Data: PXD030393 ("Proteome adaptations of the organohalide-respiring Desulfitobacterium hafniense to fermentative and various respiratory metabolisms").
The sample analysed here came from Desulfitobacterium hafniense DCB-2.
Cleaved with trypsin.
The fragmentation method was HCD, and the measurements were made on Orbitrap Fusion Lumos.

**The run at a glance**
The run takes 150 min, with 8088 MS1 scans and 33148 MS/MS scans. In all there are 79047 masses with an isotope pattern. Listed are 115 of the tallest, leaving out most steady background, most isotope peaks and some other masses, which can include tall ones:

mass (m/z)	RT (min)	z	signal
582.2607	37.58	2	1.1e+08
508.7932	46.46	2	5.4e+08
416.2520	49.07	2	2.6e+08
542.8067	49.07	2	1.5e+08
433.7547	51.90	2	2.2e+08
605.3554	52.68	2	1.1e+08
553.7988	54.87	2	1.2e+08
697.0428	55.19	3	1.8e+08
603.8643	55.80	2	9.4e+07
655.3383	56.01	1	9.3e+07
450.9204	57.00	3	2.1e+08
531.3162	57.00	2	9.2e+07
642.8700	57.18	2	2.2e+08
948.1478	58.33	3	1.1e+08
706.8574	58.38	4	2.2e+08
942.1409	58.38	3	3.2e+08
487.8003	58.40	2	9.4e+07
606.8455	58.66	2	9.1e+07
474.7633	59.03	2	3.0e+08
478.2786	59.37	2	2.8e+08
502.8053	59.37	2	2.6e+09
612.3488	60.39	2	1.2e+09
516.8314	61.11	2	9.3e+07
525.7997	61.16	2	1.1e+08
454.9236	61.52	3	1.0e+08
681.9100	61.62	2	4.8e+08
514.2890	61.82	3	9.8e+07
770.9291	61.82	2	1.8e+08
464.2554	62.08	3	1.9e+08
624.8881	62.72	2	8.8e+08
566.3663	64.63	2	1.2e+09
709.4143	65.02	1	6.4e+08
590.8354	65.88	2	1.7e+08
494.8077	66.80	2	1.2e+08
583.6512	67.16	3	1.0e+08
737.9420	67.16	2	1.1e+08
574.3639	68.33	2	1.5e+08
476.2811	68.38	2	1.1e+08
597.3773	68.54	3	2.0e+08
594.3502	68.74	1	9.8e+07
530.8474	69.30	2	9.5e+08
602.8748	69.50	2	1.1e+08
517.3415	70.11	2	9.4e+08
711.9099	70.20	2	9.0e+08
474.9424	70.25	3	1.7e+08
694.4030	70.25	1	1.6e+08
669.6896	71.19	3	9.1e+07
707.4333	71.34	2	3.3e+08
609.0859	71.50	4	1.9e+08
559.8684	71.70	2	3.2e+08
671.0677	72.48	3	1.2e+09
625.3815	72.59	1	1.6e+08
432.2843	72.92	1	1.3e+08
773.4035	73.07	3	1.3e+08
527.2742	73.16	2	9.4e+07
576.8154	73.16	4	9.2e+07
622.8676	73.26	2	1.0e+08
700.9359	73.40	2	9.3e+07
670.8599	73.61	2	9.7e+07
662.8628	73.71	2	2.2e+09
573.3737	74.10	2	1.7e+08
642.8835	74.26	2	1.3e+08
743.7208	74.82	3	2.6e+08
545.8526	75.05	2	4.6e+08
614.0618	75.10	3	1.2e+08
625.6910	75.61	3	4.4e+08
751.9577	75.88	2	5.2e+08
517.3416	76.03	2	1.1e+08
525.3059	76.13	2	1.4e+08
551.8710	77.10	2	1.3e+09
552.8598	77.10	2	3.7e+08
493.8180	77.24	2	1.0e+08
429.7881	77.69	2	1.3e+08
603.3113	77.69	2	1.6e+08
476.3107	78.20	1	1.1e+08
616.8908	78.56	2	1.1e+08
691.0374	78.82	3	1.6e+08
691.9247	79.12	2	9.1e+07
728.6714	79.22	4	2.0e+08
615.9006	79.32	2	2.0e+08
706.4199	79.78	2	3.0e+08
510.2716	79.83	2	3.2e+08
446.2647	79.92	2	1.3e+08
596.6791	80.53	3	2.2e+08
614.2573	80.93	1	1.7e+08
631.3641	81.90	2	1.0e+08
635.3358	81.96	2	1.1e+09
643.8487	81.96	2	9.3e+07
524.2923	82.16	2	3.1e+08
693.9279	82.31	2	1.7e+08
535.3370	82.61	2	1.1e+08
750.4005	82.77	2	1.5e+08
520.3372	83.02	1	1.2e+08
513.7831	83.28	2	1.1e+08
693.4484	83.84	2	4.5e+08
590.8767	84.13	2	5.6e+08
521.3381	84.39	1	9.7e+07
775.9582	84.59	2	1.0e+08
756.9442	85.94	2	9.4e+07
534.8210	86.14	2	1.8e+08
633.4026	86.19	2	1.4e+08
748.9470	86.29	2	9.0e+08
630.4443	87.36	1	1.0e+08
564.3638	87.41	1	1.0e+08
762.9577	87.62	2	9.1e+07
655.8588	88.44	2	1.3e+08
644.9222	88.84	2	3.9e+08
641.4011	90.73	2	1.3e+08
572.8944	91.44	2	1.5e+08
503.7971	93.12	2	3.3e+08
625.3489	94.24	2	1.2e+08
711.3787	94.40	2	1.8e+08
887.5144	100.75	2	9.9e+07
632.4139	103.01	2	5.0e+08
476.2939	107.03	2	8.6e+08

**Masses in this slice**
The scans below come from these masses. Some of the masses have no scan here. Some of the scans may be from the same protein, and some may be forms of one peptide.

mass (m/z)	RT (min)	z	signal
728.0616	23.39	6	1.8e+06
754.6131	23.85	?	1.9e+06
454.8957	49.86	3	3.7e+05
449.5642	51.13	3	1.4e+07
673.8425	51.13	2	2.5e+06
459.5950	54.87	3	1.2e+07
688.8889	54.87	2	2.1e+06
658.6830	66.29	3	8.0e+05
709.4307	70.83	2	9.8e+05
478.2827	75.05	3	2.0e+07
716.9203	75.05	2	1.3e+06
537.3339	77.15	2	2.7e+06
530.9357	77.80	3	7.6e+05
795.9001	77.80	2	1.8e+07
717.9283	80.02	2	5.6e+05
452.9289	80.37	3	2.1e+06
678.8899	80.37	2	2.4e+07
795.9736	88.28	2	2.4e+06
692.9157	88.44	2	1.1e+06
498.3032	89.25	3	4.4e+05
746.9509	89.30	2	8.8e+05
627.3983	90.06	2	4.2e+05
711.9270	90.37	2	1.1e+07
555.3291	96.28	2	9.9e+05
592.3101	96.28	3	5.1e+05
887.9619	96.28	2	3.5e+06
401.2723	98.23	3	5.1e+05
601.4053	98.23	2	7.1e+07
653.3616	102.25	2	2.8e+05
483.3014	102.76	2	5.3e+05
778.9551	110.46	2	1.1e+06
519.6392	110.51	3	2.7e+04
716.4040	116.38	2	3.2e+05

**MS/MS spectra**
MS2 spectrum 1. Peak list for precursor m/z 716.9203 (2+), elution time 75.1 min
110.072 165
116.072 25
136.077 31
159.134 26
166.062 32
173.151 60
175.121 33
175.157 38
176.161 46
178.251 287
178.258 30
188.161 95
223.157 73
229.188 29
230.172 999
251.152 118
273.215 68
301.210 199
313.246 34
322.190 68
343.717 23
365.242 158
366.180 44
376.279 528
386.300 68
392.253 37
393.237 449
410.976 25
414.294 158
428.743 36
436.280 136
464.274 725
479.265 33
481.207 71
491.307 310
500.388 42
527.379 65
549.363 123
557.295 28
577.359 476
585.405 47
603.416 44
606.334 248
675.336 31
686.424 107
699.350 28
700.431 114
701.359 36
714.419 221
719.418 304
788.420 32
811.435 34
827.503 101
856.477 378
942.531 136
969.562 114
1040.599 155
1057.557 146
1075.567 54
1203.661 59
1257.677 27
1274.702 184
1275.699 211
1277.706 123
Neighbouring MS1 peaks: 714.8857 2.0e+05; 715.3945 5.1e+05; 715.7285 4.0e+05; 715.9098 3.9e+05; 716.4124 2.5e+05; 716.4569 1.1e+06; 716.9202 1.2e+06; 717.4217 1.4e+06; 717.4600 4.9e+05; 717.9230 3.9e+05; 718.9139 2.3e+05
Assignments:
- y1, 376.279
- y2, 491.307
- y3, 606.334
- y4, 719.418
- y5, 856.477
- y5++, 428.743
- y6, 969.562
- y7, 1040.599
- b1, 393.237
- b2, 464.274
- b3, 577.359
- b4, 714.419
- b5, 827.503
- b6, 942.531
- b7, 1057.557
- a1, 365.242
- a2, 436.280
- a3, 549.363
- a4, 686.424
- internal IH-CO, 223.157
- internal IH, 251.152
- internal AIH, 322.190
- internal HLD, 366.180
- internal IHLD, 479.265
- internal HLDD, 481.207
- imm H, 110.072
- imm Y, 136.077
- tag ion, 230.172
Peptide call: (+229.16)-YAIHLDDK(+229.16)
Confidence in the match: 99%
Source protein: Peptidoglycan-binding LysM (Dhaf_2273, B8FSU3)

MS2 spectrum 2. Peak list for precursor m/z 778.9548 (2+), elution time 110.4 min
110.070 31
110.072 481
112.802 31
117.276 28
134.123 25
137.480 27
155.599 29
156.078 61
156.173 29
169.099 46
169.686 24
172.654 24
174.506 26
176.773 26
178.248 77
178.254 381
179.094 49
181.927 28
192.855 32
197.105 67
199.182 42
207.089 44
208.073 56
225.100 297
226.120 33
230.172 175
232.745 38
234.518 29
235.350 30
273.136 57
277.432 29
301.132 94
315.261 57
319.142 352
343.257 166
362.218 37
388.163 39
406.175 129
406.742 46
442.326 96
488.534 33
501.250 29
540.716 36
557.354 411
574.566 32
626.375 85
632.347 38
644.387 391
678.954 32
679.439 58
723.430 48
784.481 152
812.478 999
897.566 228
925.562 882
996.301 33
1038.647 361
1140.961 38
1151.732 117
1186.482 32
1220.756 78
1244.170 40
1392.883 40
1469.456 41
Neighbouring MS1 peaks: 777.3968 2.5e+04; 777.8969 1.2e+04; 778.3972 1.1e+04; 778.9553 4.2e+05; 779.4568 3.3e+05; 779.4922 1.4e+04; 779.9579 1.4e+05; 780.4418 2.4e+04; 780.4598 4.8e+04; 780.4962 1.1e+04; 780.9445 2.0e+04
Assignments:
- y2, 319.142
- y3, 406.175
- y5, 632.347
- b1, 343.257
- b2, 442.326
- b3, 557.354
- b4, 644.387
- b6, 812.478
- b7, 925.562
- b8, 1038.647
- b9, 1151.732
- y2-H2O, 301.132
- y3-H2O, 388.163
- y4-H2O, 501.250
- b4-H2O, 626.375
- b5-H2O, 723.430
- b10-H2O, 1220.756
- a1, 315.261
- a6, 784.481
- a7, 897.566
- internal PA, 169.099
- internal SH-CO, 197.105
- internal SH-H2O, 207.089
- internal SH, 225.100
- imm H, 110.072
- tag ion, 230.172
Peptide call: (+229.16)-LVDSPAIILSHY
Confidence in the match: 99%
Source protein: Chaperone protein HtpG (htpG, Q24VT7)

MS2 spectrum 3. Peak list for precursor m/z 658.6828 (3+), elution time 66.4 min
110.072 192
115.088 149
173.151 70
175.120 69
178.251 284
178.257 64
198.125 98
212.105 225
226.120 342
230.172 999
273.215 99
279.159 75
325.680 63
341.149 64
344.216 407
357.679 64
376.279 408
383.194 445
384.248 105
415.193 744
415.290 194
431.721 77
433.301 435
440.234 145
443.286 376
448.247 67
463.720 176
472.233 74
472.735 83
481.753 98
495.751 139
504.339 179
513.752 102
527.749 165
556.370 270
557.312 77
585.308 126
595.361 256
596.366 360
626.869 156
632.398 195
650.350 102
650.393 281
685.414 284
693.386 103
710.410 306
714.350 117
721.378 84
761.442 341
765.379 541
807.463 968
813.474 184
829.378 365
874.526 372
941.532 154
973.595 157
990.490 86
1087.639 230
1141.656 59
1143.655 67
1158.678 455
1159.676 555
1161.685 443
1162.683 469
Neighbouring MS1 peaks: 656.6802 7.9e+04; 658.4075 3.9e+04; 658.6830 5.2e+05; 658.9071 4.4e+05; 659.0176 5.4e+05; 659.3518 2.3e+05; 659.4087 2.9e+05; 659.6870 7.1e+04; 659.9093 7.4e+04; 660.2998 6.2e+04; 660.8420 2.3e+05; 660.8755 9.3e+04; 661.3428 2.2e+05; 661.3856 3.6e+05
Assignments:
- y1, 376.279
- y2, 433.301
- y3, 596.366
- y4, 710.410
- y5, 807.463
- b2, 448.247
- b3, 585.308
- b4, 714.350
- b4++, 357.679
- b5, 829.378
- b5++, 415.193
- b6++, 463.720
- b7++, 527.749
- y2-H2O, 415.290
- y4-NH3, 693.386
- b2-CH4SO, 384.248
- b4-CH4SO, 650.350
- b5-CH4SO, 765.379
- b7-CH4SO, 990.490
- a1, 273.215
- a3, 557.312
- internal DPQ, 341.149
- imm H, 110.072
- tag ion, 230.172
Peptide call: (+229.16)-AM(+15.99)HEDPQIPNYGK(+229.16)
Confidence in the match: 98%
Source protein: Methionine aminopeptidase (map, B8G1Y8)

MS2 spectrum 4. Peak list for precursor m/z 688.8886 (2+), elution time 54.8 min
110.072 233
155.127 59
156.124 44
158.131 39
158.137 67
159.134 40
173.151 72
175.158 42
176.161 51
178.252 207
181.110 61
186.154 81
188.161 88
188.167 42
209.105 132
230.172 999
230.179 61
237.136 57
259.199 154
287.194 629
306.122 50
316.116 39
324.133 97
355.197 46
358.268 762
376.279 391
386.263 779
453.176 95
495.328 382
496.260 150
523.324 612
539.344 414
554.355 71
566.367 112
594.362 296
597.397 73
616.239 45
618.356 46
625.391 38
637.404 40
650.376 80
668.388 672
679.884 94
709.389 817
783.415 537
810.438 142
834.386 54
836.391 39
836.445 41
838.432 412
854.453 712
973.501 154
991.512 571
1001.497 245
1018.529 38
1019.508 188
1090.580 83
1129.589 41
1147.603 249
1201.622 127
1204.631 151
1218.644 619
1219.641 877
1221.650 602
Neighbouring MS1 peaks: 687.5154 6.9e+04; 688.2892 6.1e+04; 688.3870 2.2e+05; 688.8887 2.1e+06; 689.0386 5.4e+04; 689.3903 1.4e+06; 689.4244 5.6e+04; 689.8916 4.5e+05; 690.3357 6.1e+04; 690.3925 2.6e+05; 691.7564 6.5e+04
Assignments:
- y1, 376.279
- y2, 539.344
- y3, 668.388
- y4, 783.415
- y5, 854.453
- y6, 991.512
- y6++, 496.260
- y7, 1090.580
- b1, 287.194
- b2, 386.263
- b3, 523.324
- b4, 594.362
- b5, 709.389
- b5++, 355.197
- b6, 838.432
- b7, 1001.497
- y3-H2O, 650.376
- y5-H2O, 836.445
- y6-H2O, 973.501
- a1, 259.199
- a2, 358.268
- a3, 495.328
- a4, 566.367
- a6, 810.438
- precursor-H2O++, 679.884
- internal HA-CO, 181.110
- internal HA, 209.105
- internal VH, 237.136
- internal ADE, 316.116
- internal HAD, 324.133
- internal HADE, 453.176
- imm H, 110.072
- tag ion, 230.172
Peptide call: (+229.16)-GVHADEYK(+229.16)
Confidence in the match: 99%
Source protein: Polysulphide reductase NrfD (Dhaf_3359, B8G2M7)

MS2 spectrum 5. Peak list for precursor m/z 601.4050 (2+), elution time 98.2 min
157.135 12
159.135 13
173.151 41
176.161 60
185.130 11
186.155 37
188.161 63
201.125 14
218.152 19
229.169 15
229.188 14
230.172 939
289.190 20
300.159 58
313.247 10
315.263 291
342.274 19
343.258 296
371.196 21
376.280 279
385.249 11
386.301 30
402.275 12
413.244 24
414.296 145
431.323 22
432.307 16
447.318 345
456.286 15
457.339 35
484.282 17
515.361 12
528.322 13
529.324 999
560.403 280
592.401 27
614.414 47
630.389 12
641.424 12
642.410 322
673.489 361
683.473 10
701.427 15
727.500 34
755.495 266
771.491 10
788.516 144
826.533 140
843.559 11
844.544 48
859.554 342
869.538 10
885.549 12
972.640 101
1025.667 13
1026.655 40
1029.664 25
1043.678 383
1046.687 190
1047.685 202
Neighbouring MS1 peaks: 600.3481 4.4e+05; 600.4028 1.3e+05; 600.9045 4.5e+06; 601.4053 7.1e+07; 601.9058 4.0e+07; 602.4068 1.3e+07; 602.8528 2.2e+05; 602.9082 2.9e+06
Assignments:
- y1, 376.280
- y2, 447.318
- y3, 560.403
- y4, 673.489
- y5, 788.516
- y6, 859.554
- b1, 343.258
- b2, 414.296
- b3, 529.324
- b4, 642.410
- b5, 755.495
- b6, 826.533
- y5-NH3, 771.491
- a1, 315.263
- a2, 386.301
- a4, 614.414
- a5, 727.500
- precursor-H2O++, 592.401
- internal LA-CO, 157.135
- internal LA, 185.130
- internal ADI, 300.159
- internal ADIL, 413.244
- tag ion, 230.172
Peptide call: (+229.16)-IADILAK(+229.16)
Confidence in the match: 99%
Source protein: CO dehydrogenase/acetyl-CoA synthase delta subunit, TIM barrel (Dhaf_2796, B8FXA1)

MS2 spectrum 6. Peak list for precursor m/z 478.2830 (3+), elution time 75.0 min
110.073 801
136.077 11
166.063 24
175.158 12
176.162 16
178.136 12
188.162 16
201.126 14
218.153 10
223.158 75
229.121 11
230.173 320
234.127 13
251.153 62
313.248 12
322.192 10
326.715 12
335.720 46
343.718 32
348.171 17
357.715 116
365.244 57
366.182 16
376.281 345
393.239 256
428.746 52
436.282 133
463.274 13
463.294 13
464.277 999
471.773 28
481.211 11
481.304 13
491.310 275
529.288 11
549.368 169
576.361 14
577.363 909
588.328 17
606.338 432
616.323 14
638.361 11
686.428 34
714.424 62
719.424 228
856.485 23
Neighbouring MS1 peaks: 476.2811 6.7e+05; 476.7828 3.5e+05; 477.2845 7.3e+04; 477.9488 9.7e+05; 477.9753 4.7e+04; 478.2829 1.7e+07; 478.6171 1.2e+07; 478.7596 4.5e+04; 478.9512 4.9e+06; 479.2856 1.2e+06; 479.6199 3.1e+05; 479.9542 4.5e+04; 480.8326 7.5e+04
The same neutral mass as scan 1, at another charge and at about the same time. The peaks in common include that scan's b3, b4, y1, y2, y3, y4, y5 and y5++.
Assignments:
- y1, 376.281
- y2, 491.310
- y3, 606.338
- y4, 719.424
- y5, 856.485
- y5++, 428.746
- b1, 393.239
- b2, 464.277
- b3, 577.363
- b4, 714.424
- b4++, 357.715
- b6++, 471.773
- b7++, 529.288
- y3-H2O, 588.328
- a1, 365.244
- a2, 436.282
- a3, 549.368
- a4, 686.428
- internal LD-CO, 201.126
- internal IH-CO, 223.158
- internal LD, 229.121
- internal IH, 251.153
- internal AIH, 322.192
- internal HLD, 366.182
- internal HLDD, 481.211
- imm H, 110.073
- imm Y, 136.077
- tag ion, 230.173
Peptide call: (+229.16)-YAIHLDDK(+229.16)
Confidence in the match: 99%
Source protein: Peptidoglycan-binding LysM (Dhaf_2273, B8FSU3)

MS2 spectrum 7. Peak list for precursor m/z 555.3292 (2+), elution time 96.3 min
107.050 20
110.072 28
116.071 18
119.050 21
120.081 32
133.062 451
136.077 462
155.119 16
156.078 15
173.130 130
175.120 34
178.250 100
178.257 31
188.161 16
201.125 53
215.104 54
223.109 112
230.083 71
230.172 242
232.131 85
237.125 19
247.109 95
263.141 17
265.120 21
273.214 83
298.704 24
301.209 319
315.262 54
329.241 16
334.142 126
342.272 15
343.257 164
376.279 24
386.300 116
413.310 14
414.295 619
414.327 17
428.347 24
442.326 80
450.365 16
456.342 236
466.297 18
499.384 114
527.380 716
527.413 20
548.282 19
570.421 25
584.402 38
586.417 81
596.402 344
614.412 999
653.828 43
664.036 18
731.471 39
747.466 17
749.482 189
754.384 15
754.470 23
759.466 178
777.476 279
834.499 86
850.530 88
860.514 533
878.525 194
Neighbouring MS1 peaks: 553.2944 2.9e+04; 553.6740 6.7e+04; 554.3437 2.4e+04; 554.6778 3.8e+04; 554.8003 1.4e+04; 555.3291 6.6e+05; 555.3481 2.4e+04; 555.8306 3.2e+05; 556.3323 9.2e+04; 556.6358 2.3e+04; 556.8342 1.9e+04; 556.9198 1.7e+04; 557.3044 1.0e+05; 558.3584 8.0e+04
Assignments:
- y1, 133.062
- y2, 232.131
- b1, 301.209
- b2, 414.295
- b3, 527.380
- b4, 614.412
- b5, 777.476
- b6, 878.525
- y2-NH3, 215.104
- b4-H2O, 596.402
- b5-H2O, 759.466
- b6-H2O, 860.514
- a1, 273.214
- a2, 386.300
- a3, 499.384
- a4, 586.417
- a5, 749.482
- a6, 850.530
- internal LS-CO, 173.130
- internal LS, 201.125
- internal YT-CO, 237.125
- internal YT-H2O, 247.109
- internal YT, 265.120
- imm Y, 136.077
- tag ion, 230.172
Peptide call: (+229.16)-ALLSYTVN
Confidence in the match: 99%
Source protein: Peptidoglycan-binding LysM (Dhaf_2273, B8FSU3)

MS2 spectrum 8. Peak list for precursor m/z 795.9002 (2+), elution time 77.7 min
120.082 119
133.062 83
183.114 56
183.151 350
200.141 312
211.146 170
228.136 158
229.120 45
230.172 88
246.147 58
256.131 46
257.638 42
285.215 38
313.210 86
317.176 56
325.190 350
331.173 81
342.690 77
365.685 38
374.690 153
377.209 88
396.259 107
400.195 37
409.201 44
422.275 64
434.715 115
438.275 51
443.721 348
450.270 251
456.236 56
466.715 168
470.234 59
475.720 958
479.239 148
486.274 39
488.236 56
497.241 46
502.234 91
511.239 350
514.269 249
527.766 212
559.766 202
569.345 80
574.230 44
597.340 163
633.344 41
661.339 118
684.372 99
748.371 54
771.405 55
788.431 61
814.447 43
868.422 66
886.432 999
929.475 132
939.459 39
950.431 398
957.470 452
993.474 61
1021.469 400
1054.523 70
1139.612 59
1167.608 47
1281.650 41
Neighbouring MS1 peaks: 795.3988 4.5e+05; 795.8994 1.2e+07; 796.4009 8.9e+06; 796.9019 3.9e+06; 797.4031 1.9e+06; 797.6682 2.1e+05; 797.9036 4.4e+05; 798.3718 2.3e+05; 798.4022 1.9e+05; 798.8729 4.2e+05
Assignments:
- y1, 133.062
- y2, 246.147
- b1, 377.209
- b2, 514.269
- b3, 661.339
- b4, 748.371
- b6, 950.431
- b6++, 475.720
- b7, 1021.469
- b7++, 511.239
- b8++, 559.766
- y2-H2O, 228.136
- y2-NH3, 229.120
- b2-CH4SO, 450.270
- b3-CH4SO, 597.340
- b4-CH4SO, 684.372
- b5-CH4SO, 771.405
- b6-CH4SO, 886.432
- b6-H2O++, 466.715
- b7-CH4SO, 957.470
- b7-H2O++, 502.234
- b8-CH4SO, 1054.523
- b9-CH4SO, 1167.608
- b10-CH4SO, 1281.650
- a2, 486.274
- a3, 633.344
- a7, 993.474
- internal PIN, 325.190
- internal PINL, 438.275
- imm F, 120.082
- tag ion, 230.172
Peptide call: (+229.16)-M(+15.99)HFSSDAPINLN
Confidence in the match: 99%
Source protein: Chaperone protein HtpG (htpG, Q24VT7)

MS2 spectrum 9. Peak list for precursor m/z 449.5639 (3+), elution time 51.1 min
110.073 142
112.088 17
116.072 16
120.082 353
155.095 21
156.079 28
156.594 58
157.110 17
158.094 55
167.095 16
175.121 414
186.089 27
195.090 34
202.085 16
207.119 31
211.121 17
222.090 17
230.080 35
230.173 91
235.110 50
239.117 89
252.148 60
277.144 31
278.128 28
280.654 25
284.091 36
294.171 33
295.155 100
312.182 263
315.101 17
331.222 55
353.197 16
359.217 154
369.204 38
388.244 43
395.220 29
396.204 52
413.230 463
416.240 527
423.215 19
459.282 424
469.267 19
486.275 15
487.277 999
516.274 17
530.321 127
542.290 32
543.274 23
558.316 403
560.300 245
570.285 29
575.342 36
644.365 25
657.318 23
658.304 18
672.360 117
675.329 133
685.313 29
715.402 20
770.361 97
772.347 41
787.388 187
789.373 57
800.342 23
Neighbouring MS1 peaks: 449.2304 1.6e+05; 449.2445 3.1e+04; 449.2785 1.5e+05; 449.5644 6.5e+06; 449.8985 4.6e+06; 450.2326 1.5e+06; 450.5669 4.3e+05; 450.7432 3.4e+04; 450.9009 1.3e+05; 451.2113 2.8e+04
Assignments:
- y1, 175.121
- y2, 312.182
- y2++, 156.594
- y3, 413.230
- y3++, 207.119
- y4, 560.300
- y4++, 280.654
- y5, 675.329
- y6, 789.373
- b1, 359.217
- b2, 416.240
- b3, 487.277
- b4, 558.316
- b5, 672.360
- b6, 787.388
- y1-H2O, 157.110
- y1-NH3, 158.094
- y2-H2O, 294.171
- y2-NH3, 295.155
- y3-H2O, 395.220
- y3-NH3, 396.204
- y4-H2O, 542.290
- y4-NH3, 543.274
- y5-H2O, 657.318
- y5-NH3, 658.304
- y6-NH3, 772.347
- b3-H2O, 469.267
- b6-NH3, 770.361
- a1, 331.222
- a2, 388.244
- a3, 459.282
- a4, 530.321
- a5, 644.365
- internal AN, 186.089
- internal ND-CO, 202.085
- internal TH-CO, 211.121
- internal ND, 230.080
- internal TH, 239.117
- imm H, 110.073
- imm R-NH3, 112.088
- imm F, 120.082
- tag ion, 230.173
Peptide call: (+229.16)-EGAANDFTHR
Confidence in the match: 99%
Source protein: Chaperone protein HtpG (htpG, Q24VT7)

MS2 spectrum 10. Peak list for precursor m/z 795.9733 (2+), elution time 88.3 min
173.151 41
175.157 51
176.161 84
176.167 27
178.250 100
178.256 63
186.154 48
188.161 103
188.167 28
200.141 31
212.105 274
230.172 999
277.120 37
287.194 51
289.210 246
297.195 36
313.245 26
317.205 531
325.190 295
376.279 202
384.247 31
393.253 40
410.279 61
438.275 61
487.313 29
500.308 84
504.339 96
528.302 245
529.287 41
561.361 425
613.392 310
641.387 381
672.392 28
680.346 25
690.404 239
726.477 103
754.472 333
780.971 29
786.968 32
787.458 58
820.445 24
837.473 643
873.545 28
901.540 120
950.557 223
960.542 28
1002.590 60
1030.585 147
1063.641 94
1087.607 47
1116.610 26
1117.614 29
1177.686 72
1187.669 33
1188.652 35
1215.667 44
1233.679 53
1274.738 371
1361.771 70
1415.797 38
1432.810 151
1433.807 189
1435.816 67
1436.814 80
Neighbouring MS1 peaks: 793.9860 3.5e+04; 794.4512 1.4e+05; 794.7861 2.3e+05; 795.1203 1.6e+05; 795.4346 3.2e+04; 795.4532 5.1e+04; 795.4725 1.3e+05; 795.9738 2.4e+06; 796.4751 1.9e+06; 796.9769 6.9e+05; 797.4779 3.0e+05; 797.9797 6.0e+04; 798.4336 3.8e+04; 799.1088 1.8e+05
Assignments:
- y1, 376.279
- y2, 504.339
- y3, 561.361
- y4, 690.404
- y5, 837.473
- y6, 950.557
- y7, 1063.641
- y8, 1177.686
- y9, 1274.738
- b1, 317.205
- b3, 528.302
- b4, 641.387
- b5, 754.472
- b6, 901.540
- b7, 1030.585
- b8, 1087.607
- b9, 1215.667
- y2-NH3, 487.313
- y4-H2O, 672.392
- y5-NH3, 820.445
- a1, 289.210
- a3, 500.308
- a4, 613.392
- a5, 726.477
- a6, 873.545
- a7, 1002.590
- a9, 1187.669
- precursor-H2O++, 786.968
- precursor-NH3++, 787.458
- internal PN, 212.105
- internal FE, 277.120
- internal PNL, 325.190
- internal PNLI, 438.275
- tag ion, 230.172
Peptide call: (+229.16)-SPNLIFEGQK(+229.16)
Confidence in the match: 99%
Source protein: Peptidoglycan-binding LysM (Dhaf_2273, B8FSU3)

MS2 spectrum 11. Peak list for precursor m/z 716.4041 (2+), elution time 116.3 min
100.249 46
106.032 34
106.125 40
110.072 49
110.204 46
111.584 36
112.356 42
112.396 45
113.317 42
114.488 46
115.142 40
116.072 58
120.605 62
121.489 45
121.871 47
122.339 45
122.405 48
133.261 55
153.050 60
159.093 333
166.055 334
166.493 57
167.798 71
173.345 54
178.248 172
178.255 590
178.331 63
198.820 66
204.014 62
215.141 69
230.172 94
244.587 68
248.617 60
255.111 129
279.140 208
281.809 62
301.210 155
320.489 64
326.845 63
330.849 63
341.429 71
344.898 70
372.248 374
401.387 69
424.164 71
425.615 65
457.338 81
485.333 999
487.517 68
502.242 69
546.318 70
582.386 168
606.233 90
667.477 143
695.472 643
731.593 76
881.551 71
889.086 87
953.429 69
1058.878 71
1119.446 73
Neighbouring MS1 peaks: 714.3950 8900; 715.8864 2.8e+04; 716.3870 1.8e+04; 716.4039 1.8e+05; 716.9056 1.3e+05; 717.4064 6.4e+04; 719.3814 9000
Assignments:
- y1, 166.055
- y2, 279.140
- b1, 301.210
- b2, 372.248
- b3, 485.333
- b4, 582.386
- b5, 695.472
- b6, 881.551
- y2-CH4SO, 215.141
- a3, 457.338
- a5, 667.477
- imm W, 159.093
- tag ion, 230.172
Peptide call: (+229.16)-AALPIWNGTLM(+15.99)
Confidence in the match: 99%
Source protein: Polysulphide reductase NrfD (Dhaf_3359, B8G2M7)

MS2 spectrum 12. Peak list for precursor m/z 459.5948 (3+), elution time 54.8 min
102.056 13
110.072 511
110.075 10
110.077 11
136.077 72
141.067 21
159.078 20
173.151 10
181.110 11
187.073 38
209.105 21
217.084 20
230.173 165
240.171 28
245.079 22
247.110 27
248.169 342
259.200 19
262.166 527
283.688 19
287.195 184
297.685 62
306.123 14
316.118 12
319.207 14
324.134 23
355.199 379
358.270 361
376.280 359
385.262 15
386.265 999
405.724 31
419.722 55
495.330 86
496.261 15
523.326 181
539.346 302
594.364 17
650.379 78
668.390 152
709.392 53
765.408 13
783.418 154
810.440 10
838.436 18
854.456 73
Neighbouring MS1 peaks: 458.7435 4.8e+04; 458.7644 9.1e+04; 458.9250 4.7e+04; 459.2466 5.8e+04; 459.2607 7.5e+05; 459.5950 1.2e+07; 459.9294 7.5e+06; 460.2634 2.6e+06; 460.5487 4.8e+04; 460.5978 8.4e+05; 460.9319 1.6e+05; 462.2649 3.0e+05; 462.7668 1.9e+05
The same neutral mass as scan 4, in a different charge state and at about the same time. Shared peaks include that scan's b5++, b6, y1, y2, y3, y4, y5 and y6++.
Assignments:
- y1, 376.280
- y2, 539.346
- y3, 668.390
- y4, 783.418
- y5, 854.456
- y6++, 496.261
- b1, 287.195
- b2, 386.265
- b3, 523.326
- b3++, 262.166
- b4, 594.364
- b4++, 297.685
- b5, 709.392
- b5++, 355.199
- b6, 838.436
- b6++, 419.722
- y3-H2O, 650.379
- y4-H2O, 765.408
- a1, 259.200
- a2, 358.270
- a3, 495.330
- a6, 810.440
- internal AD-CO, 159.078
- internal HA-CO, 181.110
- internal AD, 187.073
- internal HA, 209.105
- internal DE-CO, 217.084
- internal DE, 245.079
- internal ADE, 316.118
- internal HAD, 324.134
- imm E, 102.056
- imm H, 110.072
- imm Y, 136.077
- tag ion, 230.173
Peptide call: (+229.16)-GVHADEYK(+229.16)
Confidence in the match: 99%
Source protein: Polysulphide reductase NrfD (Dhaf_3359, B8G2M7)

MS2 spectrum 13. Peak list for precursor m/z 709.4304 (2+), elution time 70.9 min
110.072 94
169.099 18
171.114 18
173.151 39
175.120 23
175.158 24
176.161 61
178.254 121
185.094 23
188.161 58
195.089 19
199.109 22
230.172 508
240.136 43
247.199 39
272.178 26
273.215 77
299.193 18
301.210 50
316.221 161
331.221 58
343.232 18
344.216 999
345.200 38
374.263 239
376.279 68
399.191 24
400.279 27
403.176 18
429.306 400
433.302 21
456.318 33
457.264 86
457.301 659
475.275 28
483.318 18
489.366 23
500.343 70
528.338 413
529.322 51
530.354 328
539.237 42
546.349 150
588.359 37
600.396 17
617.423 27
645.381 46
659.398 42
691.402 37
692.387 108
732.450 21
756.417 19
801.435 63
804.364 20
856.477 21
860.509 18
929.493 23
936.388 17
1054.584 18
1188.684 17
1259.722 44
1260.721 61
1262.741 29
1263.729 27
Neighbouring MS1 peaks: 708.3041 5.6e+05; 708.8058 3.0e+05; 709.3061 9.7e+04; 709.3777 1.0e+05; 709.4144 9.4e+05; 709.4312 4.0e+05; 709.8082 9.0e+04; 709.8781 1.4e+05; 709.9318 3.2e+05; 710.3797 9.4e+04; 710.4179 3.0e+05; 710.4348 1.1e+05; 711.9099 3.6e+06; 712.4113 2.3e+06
Assignments:
- y1, 376.279
- y2, 489.366
- y3, 617.423
- y4, 732.450
- y5, 860.509
- b1, 344.216
- b2, 457.301
- b5, 801.435
- b6, 929.493
- y3-NH3, 600.396
- a1, 316.221
- a2, 429.306
- a3, 530.354
- tag ion, 230.172
Peptide call: (+229.16)-NLTQDQLK(+229.16)
Confidence in the match: 99%
Source protein: tRNA-specific 2-thiouridylase MnmA (mnmA, Q24US9)

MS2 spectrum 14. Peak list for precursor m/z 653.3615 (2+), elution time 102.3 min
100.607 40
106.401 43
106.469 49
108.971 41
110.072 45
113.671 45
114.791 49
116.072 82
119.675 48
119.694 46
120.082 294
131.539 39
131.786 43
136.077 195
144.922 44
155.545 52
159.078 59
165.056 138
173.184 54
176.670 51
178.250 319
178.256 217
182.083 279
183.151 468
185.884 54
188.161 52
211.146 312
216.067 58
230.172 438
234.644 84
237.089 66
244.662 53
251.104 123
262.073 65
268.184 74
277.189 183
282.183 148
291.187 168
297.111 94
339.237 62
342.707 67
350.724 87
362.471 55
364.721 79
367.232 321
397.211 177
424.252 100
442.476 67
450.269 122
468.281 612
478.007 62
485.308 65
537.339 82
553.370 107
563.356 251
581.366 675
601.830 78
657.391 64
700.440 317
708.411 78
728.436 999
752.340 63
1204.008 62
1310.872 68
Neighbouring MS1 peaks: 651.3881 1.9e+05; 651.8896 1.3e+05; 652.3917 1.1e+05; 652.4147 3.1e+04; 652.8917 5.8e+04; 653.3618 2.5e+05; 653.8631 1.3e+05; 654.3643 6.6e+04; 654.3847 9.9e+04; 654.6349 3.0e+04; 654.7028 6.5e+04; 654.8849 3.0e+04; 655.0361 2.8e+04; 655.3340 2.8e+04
Assignments:
- y1, 182.083
- y2, 297.111
- b1, 367.232
- b2, 468.281
- b3, 581.366
- b4, 728.436
- b4++, 364.721
- b2-H2O, 450.269
- b3-H2O, 563.356
- a1, 339.237
- a3, 553.370
- a4, 700.440
- internal PL-CO, 183.151
- internal PL, 211.146
- internal PLA, 282.183
- internal PLAD, 397.211
- imm H, 110.072
- imm F, 120.082
- imm Y, 136.077
- tag ion, 230.172
Peptide call: (+229.16)-HTLFPLADY
Confidence in the match: 99%
Source protein: tRNA-specific 2-thiouridylase MnmA (mnmA, Q24US9)

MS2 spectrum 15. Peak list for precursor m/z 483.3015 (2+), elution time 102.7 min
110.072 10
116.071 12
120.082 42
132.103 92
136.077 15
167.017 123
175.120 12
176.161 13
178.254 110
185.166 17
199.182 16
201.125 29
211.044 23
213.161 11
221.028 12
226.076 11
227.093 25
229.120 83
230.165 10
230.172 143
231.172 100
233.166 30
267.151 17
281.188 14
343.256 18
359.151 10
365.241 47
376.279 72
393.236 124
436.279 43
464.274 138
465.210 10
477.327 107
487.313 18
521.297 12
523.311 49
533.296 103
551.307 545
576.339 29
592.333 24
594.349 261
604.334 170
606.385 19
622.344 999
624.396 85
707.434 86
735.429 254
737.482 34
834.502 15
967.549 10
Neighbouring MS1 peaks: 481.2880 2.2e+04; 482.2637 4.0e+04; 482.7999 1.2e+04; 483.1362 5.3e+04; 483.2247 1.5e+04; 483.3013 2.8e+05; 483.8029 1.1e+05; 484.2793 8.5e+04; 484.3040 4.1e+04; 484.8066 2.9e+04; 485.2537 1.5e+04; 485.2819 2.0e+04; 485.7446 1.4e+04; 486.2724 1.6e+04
Assignments:
- y1, 132.103
- y2, 231.172
- b1, 393.236
- b2, 464.274
- b3, 551.307
- b4, 622.344
- b5, 735.429
- b6, 834.502
- y2-H2O, 213.161
- b3-H2O, 533.296
- b4-H2O, 604.334
- a1, 365.241
- a2, 436.279
- a3, 523.311
- a4, 594.349
- a5, 707.434
- imm Y, 136.077
- tag ion, 230.172
Peptide call: (+229.16)-YASAIVL
Confidence in the match: 99%
Source protein: CO dehydrogenase/acetyl-CoA synthase delta subunit, TIM barrel (Dhaf_2796, B8FXA1)

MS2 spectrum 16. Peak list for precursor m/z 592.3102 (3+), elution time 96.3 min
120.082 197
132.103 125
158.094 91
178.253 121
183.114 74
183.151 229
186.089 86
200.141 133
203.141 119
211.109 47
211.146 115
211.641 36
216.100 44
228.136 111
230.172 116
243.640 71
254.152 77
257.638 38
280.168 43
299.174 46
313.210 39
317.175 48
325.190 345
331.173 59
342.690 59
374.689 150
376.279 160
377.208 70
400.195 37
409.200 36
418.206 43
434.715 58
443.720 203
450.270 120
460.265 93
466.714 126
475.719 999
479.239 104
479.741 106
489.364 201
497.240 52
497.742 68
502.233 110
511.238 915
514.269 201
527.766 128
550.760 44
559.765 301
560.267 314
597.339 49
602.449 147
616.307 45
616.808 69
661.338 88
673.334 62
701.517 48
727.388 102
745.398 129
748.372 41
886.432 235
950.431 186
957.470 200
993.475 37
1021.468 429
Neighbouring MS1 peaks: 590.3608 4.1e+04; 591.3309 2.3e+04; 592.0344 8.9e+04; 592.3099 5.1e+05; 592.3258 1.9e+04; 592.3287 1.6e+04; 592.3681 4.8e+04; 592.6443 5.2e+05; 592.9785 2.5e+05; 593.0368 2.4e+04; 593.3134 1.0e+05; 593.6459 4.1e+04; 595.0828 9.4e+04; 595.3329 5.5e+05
Relative to scan 8, this peptide measures about 184.12 Da heavier. Shared peaks include scan 8's b2, b3, b4, b6, b6++, b7, b7++ and b8++.
Assignments:
- y1, 132.103
- y2, 203.141
- b1, 377.208
- b2, 514.269
- b2++, 257.638
- b3, 661.338
- b3++, 331.173
- b4, 748.372
- b4++, 374.689
- b5++, 418.206
- b6, 950.431
- b6++, 475.719
- b7, 1021.468
- b7++, 511.238
- b8++, 559.765
- b9++, 616.307
- b10++, 673.334
- y3-H2O, 299.174
- b2-CH4SO, 450.270
- b3-CH4SO, 597.339
- b5-H2O++, 409.200
- b6-CH4SO, 886.432
- b6-H2O++, 466.714
- b7-CH4SO, 957.470
- b7-H2O++, 502.233
- b8-H2O++, 550.760
- a7, 993.475
- internal NA-CO, 158.094
- internal PI-CO, 183.151
- internal NA, 186.089
- internal IN-CO, 200.141
- internal PI, 211.146
- internal IN, 228.136
- internal PIN, 325.190
- imm F, 120.082
- tag ion, 230.172
- b8++ M+1, 560.267
Peptide call: (+229.16)-M(+15.99)HFSSDAPINLNAL
Confidence in the match: 98%
Source protein: Chaperone protein HtpG (htpG, Q24VT7)

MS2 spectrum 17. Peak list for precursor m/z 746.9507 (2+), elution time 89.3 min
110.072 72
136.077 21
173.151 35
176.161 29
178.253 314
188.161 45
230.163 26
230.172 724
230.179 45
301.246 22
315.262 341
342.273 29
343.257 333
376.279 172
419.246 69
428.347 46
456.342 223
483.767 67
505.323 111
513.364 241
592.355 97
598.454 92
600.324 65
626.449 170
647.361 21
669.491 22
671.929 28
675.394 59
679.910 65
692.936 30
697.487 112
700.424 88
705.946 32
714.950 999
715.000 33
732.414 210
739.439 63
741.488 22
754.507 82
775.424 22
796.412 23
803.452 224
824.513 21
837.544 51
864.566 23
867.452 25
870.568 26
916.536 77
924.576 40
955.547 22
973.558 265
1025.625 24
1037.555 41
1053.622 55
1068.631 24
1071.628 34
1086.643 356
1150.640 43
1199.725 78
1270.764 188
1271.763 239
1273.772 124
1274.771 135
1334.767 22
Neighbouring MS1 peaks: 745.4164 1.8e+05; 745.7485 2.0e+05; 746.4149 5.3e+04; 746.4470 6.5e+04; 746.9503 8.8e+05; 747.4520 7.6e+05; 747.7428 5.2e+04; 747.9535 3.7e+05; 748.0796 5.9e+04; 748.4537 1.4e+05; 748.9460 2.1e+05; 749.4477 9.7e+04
Assignments:
- y1, 376.279
- y2, 505.323
- y3, 592.355
- y5, 796.412
- y6, 867.452
- y8, 1037.555
- y9, 1150.640
- b1, 343.257
- b2, 456.342
- b3, 513.364
- b4, 626.449
- b5, 697.487
- b6, 754.507
- y4-CH4SO, 675.394
- y5-CH4SO, 732.414
- y6-CH4SO, 803.452
- y7-CH4SO, 916.536
- y8-CH4SO, 973.558
- y9-CH4SO, 1086.643
- b7-CH4SO, 837.544
- b8-CH4SO, 924.576
- b9-CH4SO, 1053.622
- a1, 315.262
- a2, 428.347
- a4, 598.454
- a5, 669.491
- precursor-CH4SO++, 714.950
- tag ion, 230.172
Peptide call: (+229.16)-ILGLAGM(+15.99)SEK(+229.16)
Confidence in the match: 99%
Source protein: Methyl-accepting chemotaxis sensory transducer (Dhaf_4393, B8FVJ6)

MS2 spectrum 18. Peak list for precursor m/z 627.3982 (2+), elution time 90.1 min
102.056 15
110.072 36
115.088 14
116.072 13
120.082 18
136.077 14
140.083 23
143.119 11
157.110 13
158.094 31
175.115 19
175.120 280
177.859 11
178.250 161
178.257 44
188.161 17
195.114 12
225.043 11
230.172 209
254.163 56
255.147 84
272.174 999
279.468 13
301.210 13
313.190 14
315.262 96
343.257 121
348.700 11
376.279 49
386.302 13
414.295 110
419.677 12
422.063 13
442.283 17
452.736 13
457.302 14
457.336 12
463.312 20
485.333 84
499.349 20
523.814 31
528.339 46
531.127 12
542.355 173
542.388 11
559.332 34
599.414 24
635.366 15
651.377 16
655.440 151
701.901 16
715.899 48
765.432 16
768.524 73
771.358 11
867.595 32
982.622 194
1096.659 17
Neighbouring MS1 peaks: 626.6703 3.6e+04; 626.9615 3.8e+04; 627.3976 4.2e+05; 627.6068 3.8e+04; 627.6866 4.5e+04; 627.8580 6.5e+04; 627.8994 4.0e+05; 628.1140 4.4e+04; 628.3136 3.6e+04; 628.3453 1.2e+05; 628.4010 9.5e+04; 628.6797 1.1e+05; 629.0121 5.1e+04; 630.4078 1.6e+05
Assignments:
- y1, 175.120
- y2, 272.174
- b1, 343.257
- b2, 414.295
- b3, 485.333
- b4, 542.355
- b5, 655.440
- b6, 768.524
- b7, 867.595
- b8, 982.622
- y1-H2O, 157.110
- y1-NH3, 158.094
- y2-H2O, 254.163
- y2-NH3, 255.147
- a1, 315.262
- a2, 386.302
- a3, 457.336
- internal AAGI, 313.190
- tag ion, 230.172
Peptide call: (+229.16)-IAAGIIVDPR
Confidence in the match: 99%
Source protein: Chaperone protein HtpG (htpG, Q24VT7)

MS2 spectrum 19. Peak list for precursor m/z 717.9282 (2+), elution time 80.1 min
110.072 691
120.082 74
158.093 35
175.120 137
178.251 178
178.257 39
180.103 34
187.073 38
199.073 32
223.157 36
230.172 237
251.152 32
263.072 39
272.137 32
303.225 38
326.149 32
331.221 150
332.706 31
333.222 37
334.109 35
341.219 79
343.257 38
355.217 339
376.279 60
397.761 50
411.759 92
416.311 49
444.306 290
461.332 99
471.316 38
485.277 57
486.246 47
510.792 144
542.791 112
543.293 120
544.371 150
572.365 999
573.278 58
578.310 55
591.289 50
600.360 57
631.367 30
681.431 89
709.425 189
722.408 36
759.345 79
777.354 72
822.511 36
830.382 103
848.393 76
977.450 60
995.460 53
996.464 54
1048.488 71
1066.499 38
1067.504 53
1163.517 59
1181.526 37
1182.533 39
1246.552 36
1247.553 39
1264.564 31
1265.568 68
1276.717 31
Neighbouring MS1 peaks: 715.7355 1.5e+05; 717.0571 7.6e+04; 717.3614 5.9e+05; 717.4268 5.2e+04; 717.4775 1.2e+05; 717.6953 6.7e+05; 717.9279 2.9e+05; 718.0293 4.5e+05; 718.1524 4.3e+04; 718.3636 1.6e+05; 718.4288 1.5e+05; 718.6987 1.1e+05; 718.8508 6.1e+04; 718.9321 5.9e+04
Assignments:
- y1, 376.279
- y4, 722.408
- b1, 343.257
- b2, 471.316
- b3, 600.360
- a3, 572.365
- tag ion, 230.172
Peptide call: (+229.16)-LQEISGW(+15.99)K(+229.16)
Confidence in the match: 40%
Source protein: CO dehydrogenase/acetyl-CoA synthase delta subunit, TIM barrel (Dhaf_2796, B8FXA1), if the peptide is right

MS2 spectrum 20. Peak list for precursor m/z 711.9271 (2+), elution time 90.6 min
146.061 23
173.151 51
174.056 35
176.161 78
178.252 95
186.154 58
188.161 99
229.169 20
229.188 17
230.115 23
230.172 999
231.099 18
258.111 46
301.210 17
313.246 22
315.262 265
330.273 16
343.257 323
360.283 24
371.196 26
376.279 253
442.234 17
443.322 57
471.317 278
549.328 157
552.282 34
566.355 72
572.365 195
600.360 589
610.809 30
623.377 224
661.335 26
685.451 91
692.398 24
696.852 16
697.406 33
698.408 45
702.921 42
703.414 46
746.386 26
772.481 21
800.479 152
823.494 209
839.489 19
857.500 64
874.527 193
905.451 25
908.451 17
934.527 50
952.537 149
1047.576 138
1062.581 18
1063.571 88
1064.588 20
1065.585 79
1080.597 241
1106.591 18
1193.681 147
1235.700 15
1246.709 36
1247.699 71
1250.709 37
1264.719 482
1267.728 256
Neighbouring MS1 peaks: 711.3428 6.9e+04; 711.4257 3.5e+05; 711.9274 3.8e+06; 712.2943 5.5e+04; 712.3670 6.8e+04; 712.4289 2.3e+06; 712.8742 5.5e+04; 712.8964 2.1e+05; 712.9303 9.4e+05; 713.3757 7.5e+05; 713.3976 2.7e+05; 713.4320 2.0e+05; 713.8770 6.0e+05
Assignments:
- y1, 376.279
- y2, 566.355
- y3, 623.377
- y5, 823.494
- y6, 952.537
- y7, 1080.597
- b1, 343.257
- b2, 471.317
- b3, 600.360
- b5, 800.479
- b6, 857.500
- b7, 1047.576
- y2-NH3, 549.328
- y4-H2O, 692.398
- y6-H2O, 934.527
- y7-H2O, 1062.581
- y7-NH3, 1063.571
- b6-H2O, 839.489
- a1, 315.262
- a2, 443.322
- a3, 572.365
- a5, 772.481
- precursor-H2O++, 702.921
- precursor-NH3++, 703.414
- internal QE-CO, 230.115
- internal QE, 258.111
- internal QEI, 371.196
- tag ion, 230.172
Peptide call: (+229.16)-LQEISGW(+3.99)K(+229.16)
Confidence in the match: 90%
Source protein: CO dehydrogenase/acetyl-CoA synthase delta subunit, TIM barrel (Dhaf_2796, B8FXA1)

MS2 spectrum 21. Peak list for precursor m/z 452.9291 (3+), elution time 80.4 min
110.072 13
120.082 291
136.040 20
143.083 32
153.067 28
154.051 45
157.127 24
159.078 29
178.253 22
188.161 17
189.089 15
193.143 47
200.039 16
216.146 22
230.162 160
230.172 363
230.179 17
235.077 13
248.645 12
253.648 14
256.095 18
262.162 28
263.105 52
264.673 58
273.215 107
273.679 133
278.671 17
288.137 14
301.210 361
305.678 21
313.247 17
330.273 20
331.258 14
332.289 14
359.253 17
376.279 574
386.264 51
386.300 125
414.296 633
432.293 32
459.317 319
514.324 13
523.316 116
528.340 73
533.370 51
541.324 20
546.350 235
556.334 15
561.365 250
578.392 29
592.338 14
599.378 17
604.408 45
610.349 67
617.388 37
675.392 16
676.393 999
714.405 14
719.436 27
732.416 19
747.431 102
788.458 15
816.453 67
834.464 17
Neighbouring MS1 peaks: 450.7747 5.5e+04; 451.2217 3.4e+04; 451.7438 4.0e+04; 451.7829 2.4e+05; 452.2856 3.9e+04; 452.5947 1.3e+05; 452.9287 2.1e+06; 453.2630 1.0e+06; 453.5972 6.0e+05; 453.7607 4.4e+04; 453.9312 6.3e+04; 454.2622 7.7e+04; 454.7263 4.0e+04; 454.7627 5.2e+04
Assignments:
- y1, 376.279
- y2, 523.316
- y2++, 262.162
- y3, 610.349
- y3++, 305.678
- b1, 301.210
- b2, 414.296
- b3, 561.365
- b4, 676.393
- b5, 747.431
- b6, 834.464
- y1-NH3, 359.253
- y2-CH4SO, 459.317
- y2-CH4SO++, 230.162
- y2-NH3++, 253.648
- y3-CH4SO, 546.350
- y3-H2O, 592.338
- y3-CH4SO++, 273.679
- y4-CH4SO, 617.388
- y5-CH4SO, 732.416
- b6-H2O, 816.453
- a1, 273.215
- a2, 386.300
- a3, 533.370
- a5, 719.436
- internal AS, 159.078
- internal SM(+15.99), 235.077
- internal FD, 263.105
- imm F, 120.082
- tag ion, 230.172
Peptide call: (+229.16)-AIFDASM(+15.99)K(+229.16)
Confidence in the match: 99%
Source protein: Peptidoglycan-binding LysM (Dhaf_2273, B8FSU3)

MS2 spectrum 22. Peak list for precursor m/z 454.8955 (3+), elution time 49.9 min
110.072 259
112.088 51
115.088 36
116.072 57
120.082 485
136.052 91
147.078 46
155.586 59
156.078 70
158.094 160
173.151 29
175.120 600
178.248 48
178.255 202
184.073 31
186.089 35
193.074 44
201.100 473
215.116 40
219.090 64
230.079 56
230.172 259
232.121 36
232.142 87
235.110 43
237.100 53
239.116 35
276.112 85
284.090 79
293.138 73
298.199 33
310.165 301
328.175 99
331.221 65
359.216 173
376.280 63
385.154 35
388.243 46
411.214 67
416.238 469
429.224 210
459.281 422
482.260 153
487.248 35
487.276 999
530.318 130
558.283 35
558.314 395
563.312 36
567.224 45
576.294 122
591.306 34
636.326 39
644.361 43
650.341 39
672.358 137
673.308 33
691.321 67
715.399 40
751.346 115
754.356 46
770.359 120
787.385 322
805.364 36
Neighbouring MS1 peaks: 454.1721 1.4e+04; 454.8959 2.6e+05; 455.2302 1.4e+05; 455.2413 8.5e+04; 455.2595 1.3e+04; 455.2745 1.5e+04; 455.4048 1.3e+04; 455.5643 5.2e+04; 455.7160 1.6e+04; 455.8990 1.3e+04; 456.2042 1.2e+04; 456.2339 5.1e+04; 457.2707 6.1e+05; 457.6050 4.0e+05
Relative to scan 9, this peptide measures about 15.99 Da heavier. Shared peaks include scan 9's b1, b2, b3, b4, b5, b6 and y1. Moved by the same mass, divided by the ion's charge: that scan's y2 to 328.175, y3 to 429.224, y3++ to 215.116, y4 to 576.294, y5 to 691.321.
Assignments:
- y1, 175.120
- y2, 328.175
- y3, 429.224
- y3++, 215.116
- y4, 576.294
- y5, 691.321
- y6, 805.364
- b1, 359.216
- b2, 416.238
- b3, 487.276
- b4, 558.314
- b5, 672.358
- b6, 787.385
- y1-NH3, 158.094
- y2-H2O, 310.165
- y2-NH3++, 156.078
- y3-H2O, 411.214
- y4-H2O, 558.283
- y5-H2O, 673.308
- b6-NH3, 770.359
- a1, 331.221
- a2, 388.243
- a3, 459.281
- a4, 530.318
- a5, 644.361
- internal AN, 186.089
- internal ND, 230.079
- imm H, 110.072
- imm R-NH3, 112.088
- imm F, 120.082
- tag ion, 230.172
Peptide call: (+229.16)-EGAANDFTH(+15.99)R
Confidence in the match: 90%
Source protein: Chaperone protein HtpG (htpG, Q24VT7)

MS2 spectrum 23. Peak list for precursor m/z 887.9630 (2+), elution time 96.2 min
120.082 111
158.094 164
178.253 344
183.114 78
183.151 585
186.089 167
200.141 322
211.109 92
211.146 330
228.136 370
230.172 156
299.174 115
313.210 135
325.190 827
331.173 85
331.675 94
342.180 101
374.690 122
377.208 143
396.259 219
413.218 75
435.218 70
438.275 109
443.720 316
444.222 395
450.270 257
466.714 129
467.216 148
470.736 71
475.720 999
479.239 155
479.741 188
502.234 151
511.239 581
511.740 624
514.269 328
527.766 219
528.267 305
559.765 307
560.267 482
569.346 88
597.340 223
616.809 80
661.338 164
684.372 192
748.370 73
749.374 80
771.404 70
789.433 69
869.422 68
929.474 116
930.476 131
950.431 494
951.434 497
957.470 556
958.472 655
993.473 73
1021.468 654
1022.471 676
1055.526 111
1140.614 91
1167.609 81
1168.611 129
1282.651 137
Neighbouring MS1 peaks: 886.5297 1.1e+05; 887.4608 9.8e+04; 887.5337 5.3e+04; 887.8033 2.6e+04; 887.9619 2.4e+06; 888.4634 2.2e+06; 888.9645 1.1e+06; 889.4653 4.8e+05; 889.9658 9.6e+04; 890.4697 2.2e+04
Same neutral mass as scan 16, in a different charge state and at about the same time. Recurring here: that scan's b1, b2, b3, b4, b6, b7, b7++ and b8++.
Assignments:
- b1, 377.208
- b2, 514.269
- b3, 661.338
- b4, 748.370
- b6, 950.431
- b7, 1021.468
- b7++, 511.239
- b8++, 559.765
- y3-H2O, 299.174
- b2-CH4SO, 450.270
- b3-CH4SO, 597.340
- b4-CH4SO, 684.372
- b5-CH4SO, 771.404
- b7-CH4SO, 957.470
- b7-H2O++, 502.234
- b9-CH4SO, 1167.609
- a7, 993.473
- imm F, 120.082
- tag ion, 230.172
- b7++ M+1, 511.740
- b6 M+1, 951.434
- b7-CH4SO M+1, 958.472
- b7 M+1, 1022.471
Peptide call: (+229.16)-M(+15.99)HFSSDAPINLNAL
Confidence in the match: 99%
Source protein: Chaperone protein HtpG (htpG, Q24VT7)

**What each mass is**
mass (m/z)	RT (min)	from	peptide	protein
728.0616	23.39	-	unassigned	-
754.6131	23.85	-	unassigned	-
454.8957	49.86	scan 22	(+229.16)-EGAANDFTH(+15.99)R	htpG
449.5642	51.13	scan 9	(+229.16)-EGAANDFTHR	htpG
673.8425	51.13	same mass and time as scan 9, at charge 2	(+229.16)-EGAANDFTHR	htpG
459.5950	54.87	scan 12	(+229.16)-GVHADEYK(+229.16)	Polysulphide reductase NrfD (B8G2M7)
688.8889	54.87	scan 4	(+229.16)-GVHADEYK(+229.16)	Polysulphide reductase NrfD (B8G2M7)
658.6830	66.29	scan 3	(+229.16)-AM(+15.99)HEDPQIPNYGK(+229.16)	map
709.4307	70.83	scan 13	(+229.16)-NLTQDQLK(+229.16)	mnmA
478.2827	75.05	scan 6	(+229.16)-YAIHLDDK(+229.16)	Peptidoglycan-binding LysM (B8FSU3)
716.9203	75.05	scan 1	(+229.16)-YAIHLDDK(+229.16)	Peptidoglycan-binding LysM (B8FSU3)
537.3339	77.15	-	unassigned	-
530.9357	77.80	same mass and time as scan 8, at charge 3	(+229.16)-M(+15.99)HFSSDAPINLN	htpG
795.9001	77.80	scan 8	(+229.16)-M(+15.99)HFSSDAPINLN	htpG
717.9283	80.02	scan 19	(+229.16)-LQEISGW(+15.99)K(+229.16) (only a guess)	CO dehydrogenase/acetyl-CoA synthase delta subunit, TIM barrel (B8FXA1), if the peptide is right
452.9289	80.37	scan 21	(+229.16)-AIFDASM(+15.99)K(+229.16)	Peptidoglycan-binding LysM (B8FSU3)
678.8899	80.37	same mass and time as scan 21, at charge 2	(+229.16)-AIFDASM(+15.99)K(+229.16)	Peptidoglycan-binding LysM (B8FSU3)
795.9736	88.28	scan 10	(+229.16)-SPNLIFEGQK(+229.16)	Peptidoglycan-binding LysM (B8FSU3)
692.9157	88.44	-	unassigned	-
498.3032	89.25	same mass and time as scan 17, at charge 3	(+229.16)-ILGLAGM(+15.99)SEK(+229.16)	Methyl-accepting chemotaxis sensory transducer (B8FVJ6)
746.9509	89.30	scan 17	(+229.16)-ILGLAGM(+15.99)SEK(+229.16)	Methyl-accepting chemotaxis sensory transducer (B8FVJ6)
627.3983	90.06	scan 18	(+229.16)-IAAGIIVDPR	htpG
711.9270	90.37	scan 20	(+229.16)-LQEISGW(+3.99)K(+229.16)	CO dehydrogenase/acetyl-CoA synthase delta subunit, TIM barrel (B8FXA1)
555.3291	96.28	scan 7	(+229.16)-ALLSYTVN	Peptidoglycan-binding LysM (B8FSU3)
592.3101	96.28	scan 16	(+229.16)-M(+15.99)HFSSDAPINLNAL	htpG
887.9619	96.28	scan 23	(+229.16)-M(+15.99)HFSSDAPINLNAL	htpG
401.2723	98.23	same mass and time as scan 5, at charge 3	(+229.16)-IADILAK(+229.16)	CO dehydrogenase/acetyl-CoA synthase delta subunit, TIM barrel (B8FXA1)
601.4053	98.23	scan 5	(+229.16)-IADILAK(+229.16)	CO dehydrogenase/acetyl-CoA synthase delta subunit, TIM barrel (B8FXA1)
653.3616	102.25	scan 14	(+229.16)-HTLFPLADY	mnmA
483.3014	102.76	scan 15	(+229.16)-YASAIVL	CO dehydrogenase/acetyl-CoA synthase delta subunit, TIM barrel (B8FXA1)
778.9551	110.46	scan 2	(+229.16)-LVDSPAIILSHY	htpG
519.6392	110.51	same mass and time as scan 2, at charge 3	(+229.16)-LVDSPAIILSHY	htpG
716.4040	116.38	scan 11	(+229.16)-AALPIWNGTLM(+15.99)	Polysulphide reductase NrfD (B8G2M7)

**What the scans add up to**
- Scans 1, 6, 7, 10 and 21: 4 peptides of Peptidoglycan-binding LysM (Dhaf_2273, B8FSU3). These scans cover residues 29-36, 210-217, 221-228 and 532-541 of its 546 residues.
- Scans 2, 8, 9, 16, 18, 22 and 23: 5 peptides of Chaperone protein HtpG (htpG, Q24VT7). These scans cover residues 252-265, 372-381, 519-530 and 590-599 of its 614 residues.
- Scans 4, 11 and 12: 2 peptides of Polysulphide reductase NrfD (Dhaf_3359, B8G2M7). These scans cover residues 174-181 and 303-313 of its 313 residues.
- Scans 5, 15 and 20: 3 peptides of CO dehydrogenase/acetyl-CoA synthase delta subunit, TIM barrel (Dhaf_2796, B8FXA1). These scans cover residues 284-290, 384-390 and 415-422 of its 440 residues. Scan 19 may belong here too.
- Scans 13 and 14: 2 peptides of tRNA-specific 2-thiouridylase MnmA (mnmA, Q24US9). These scans cover residues 161-177 of its 370 residues.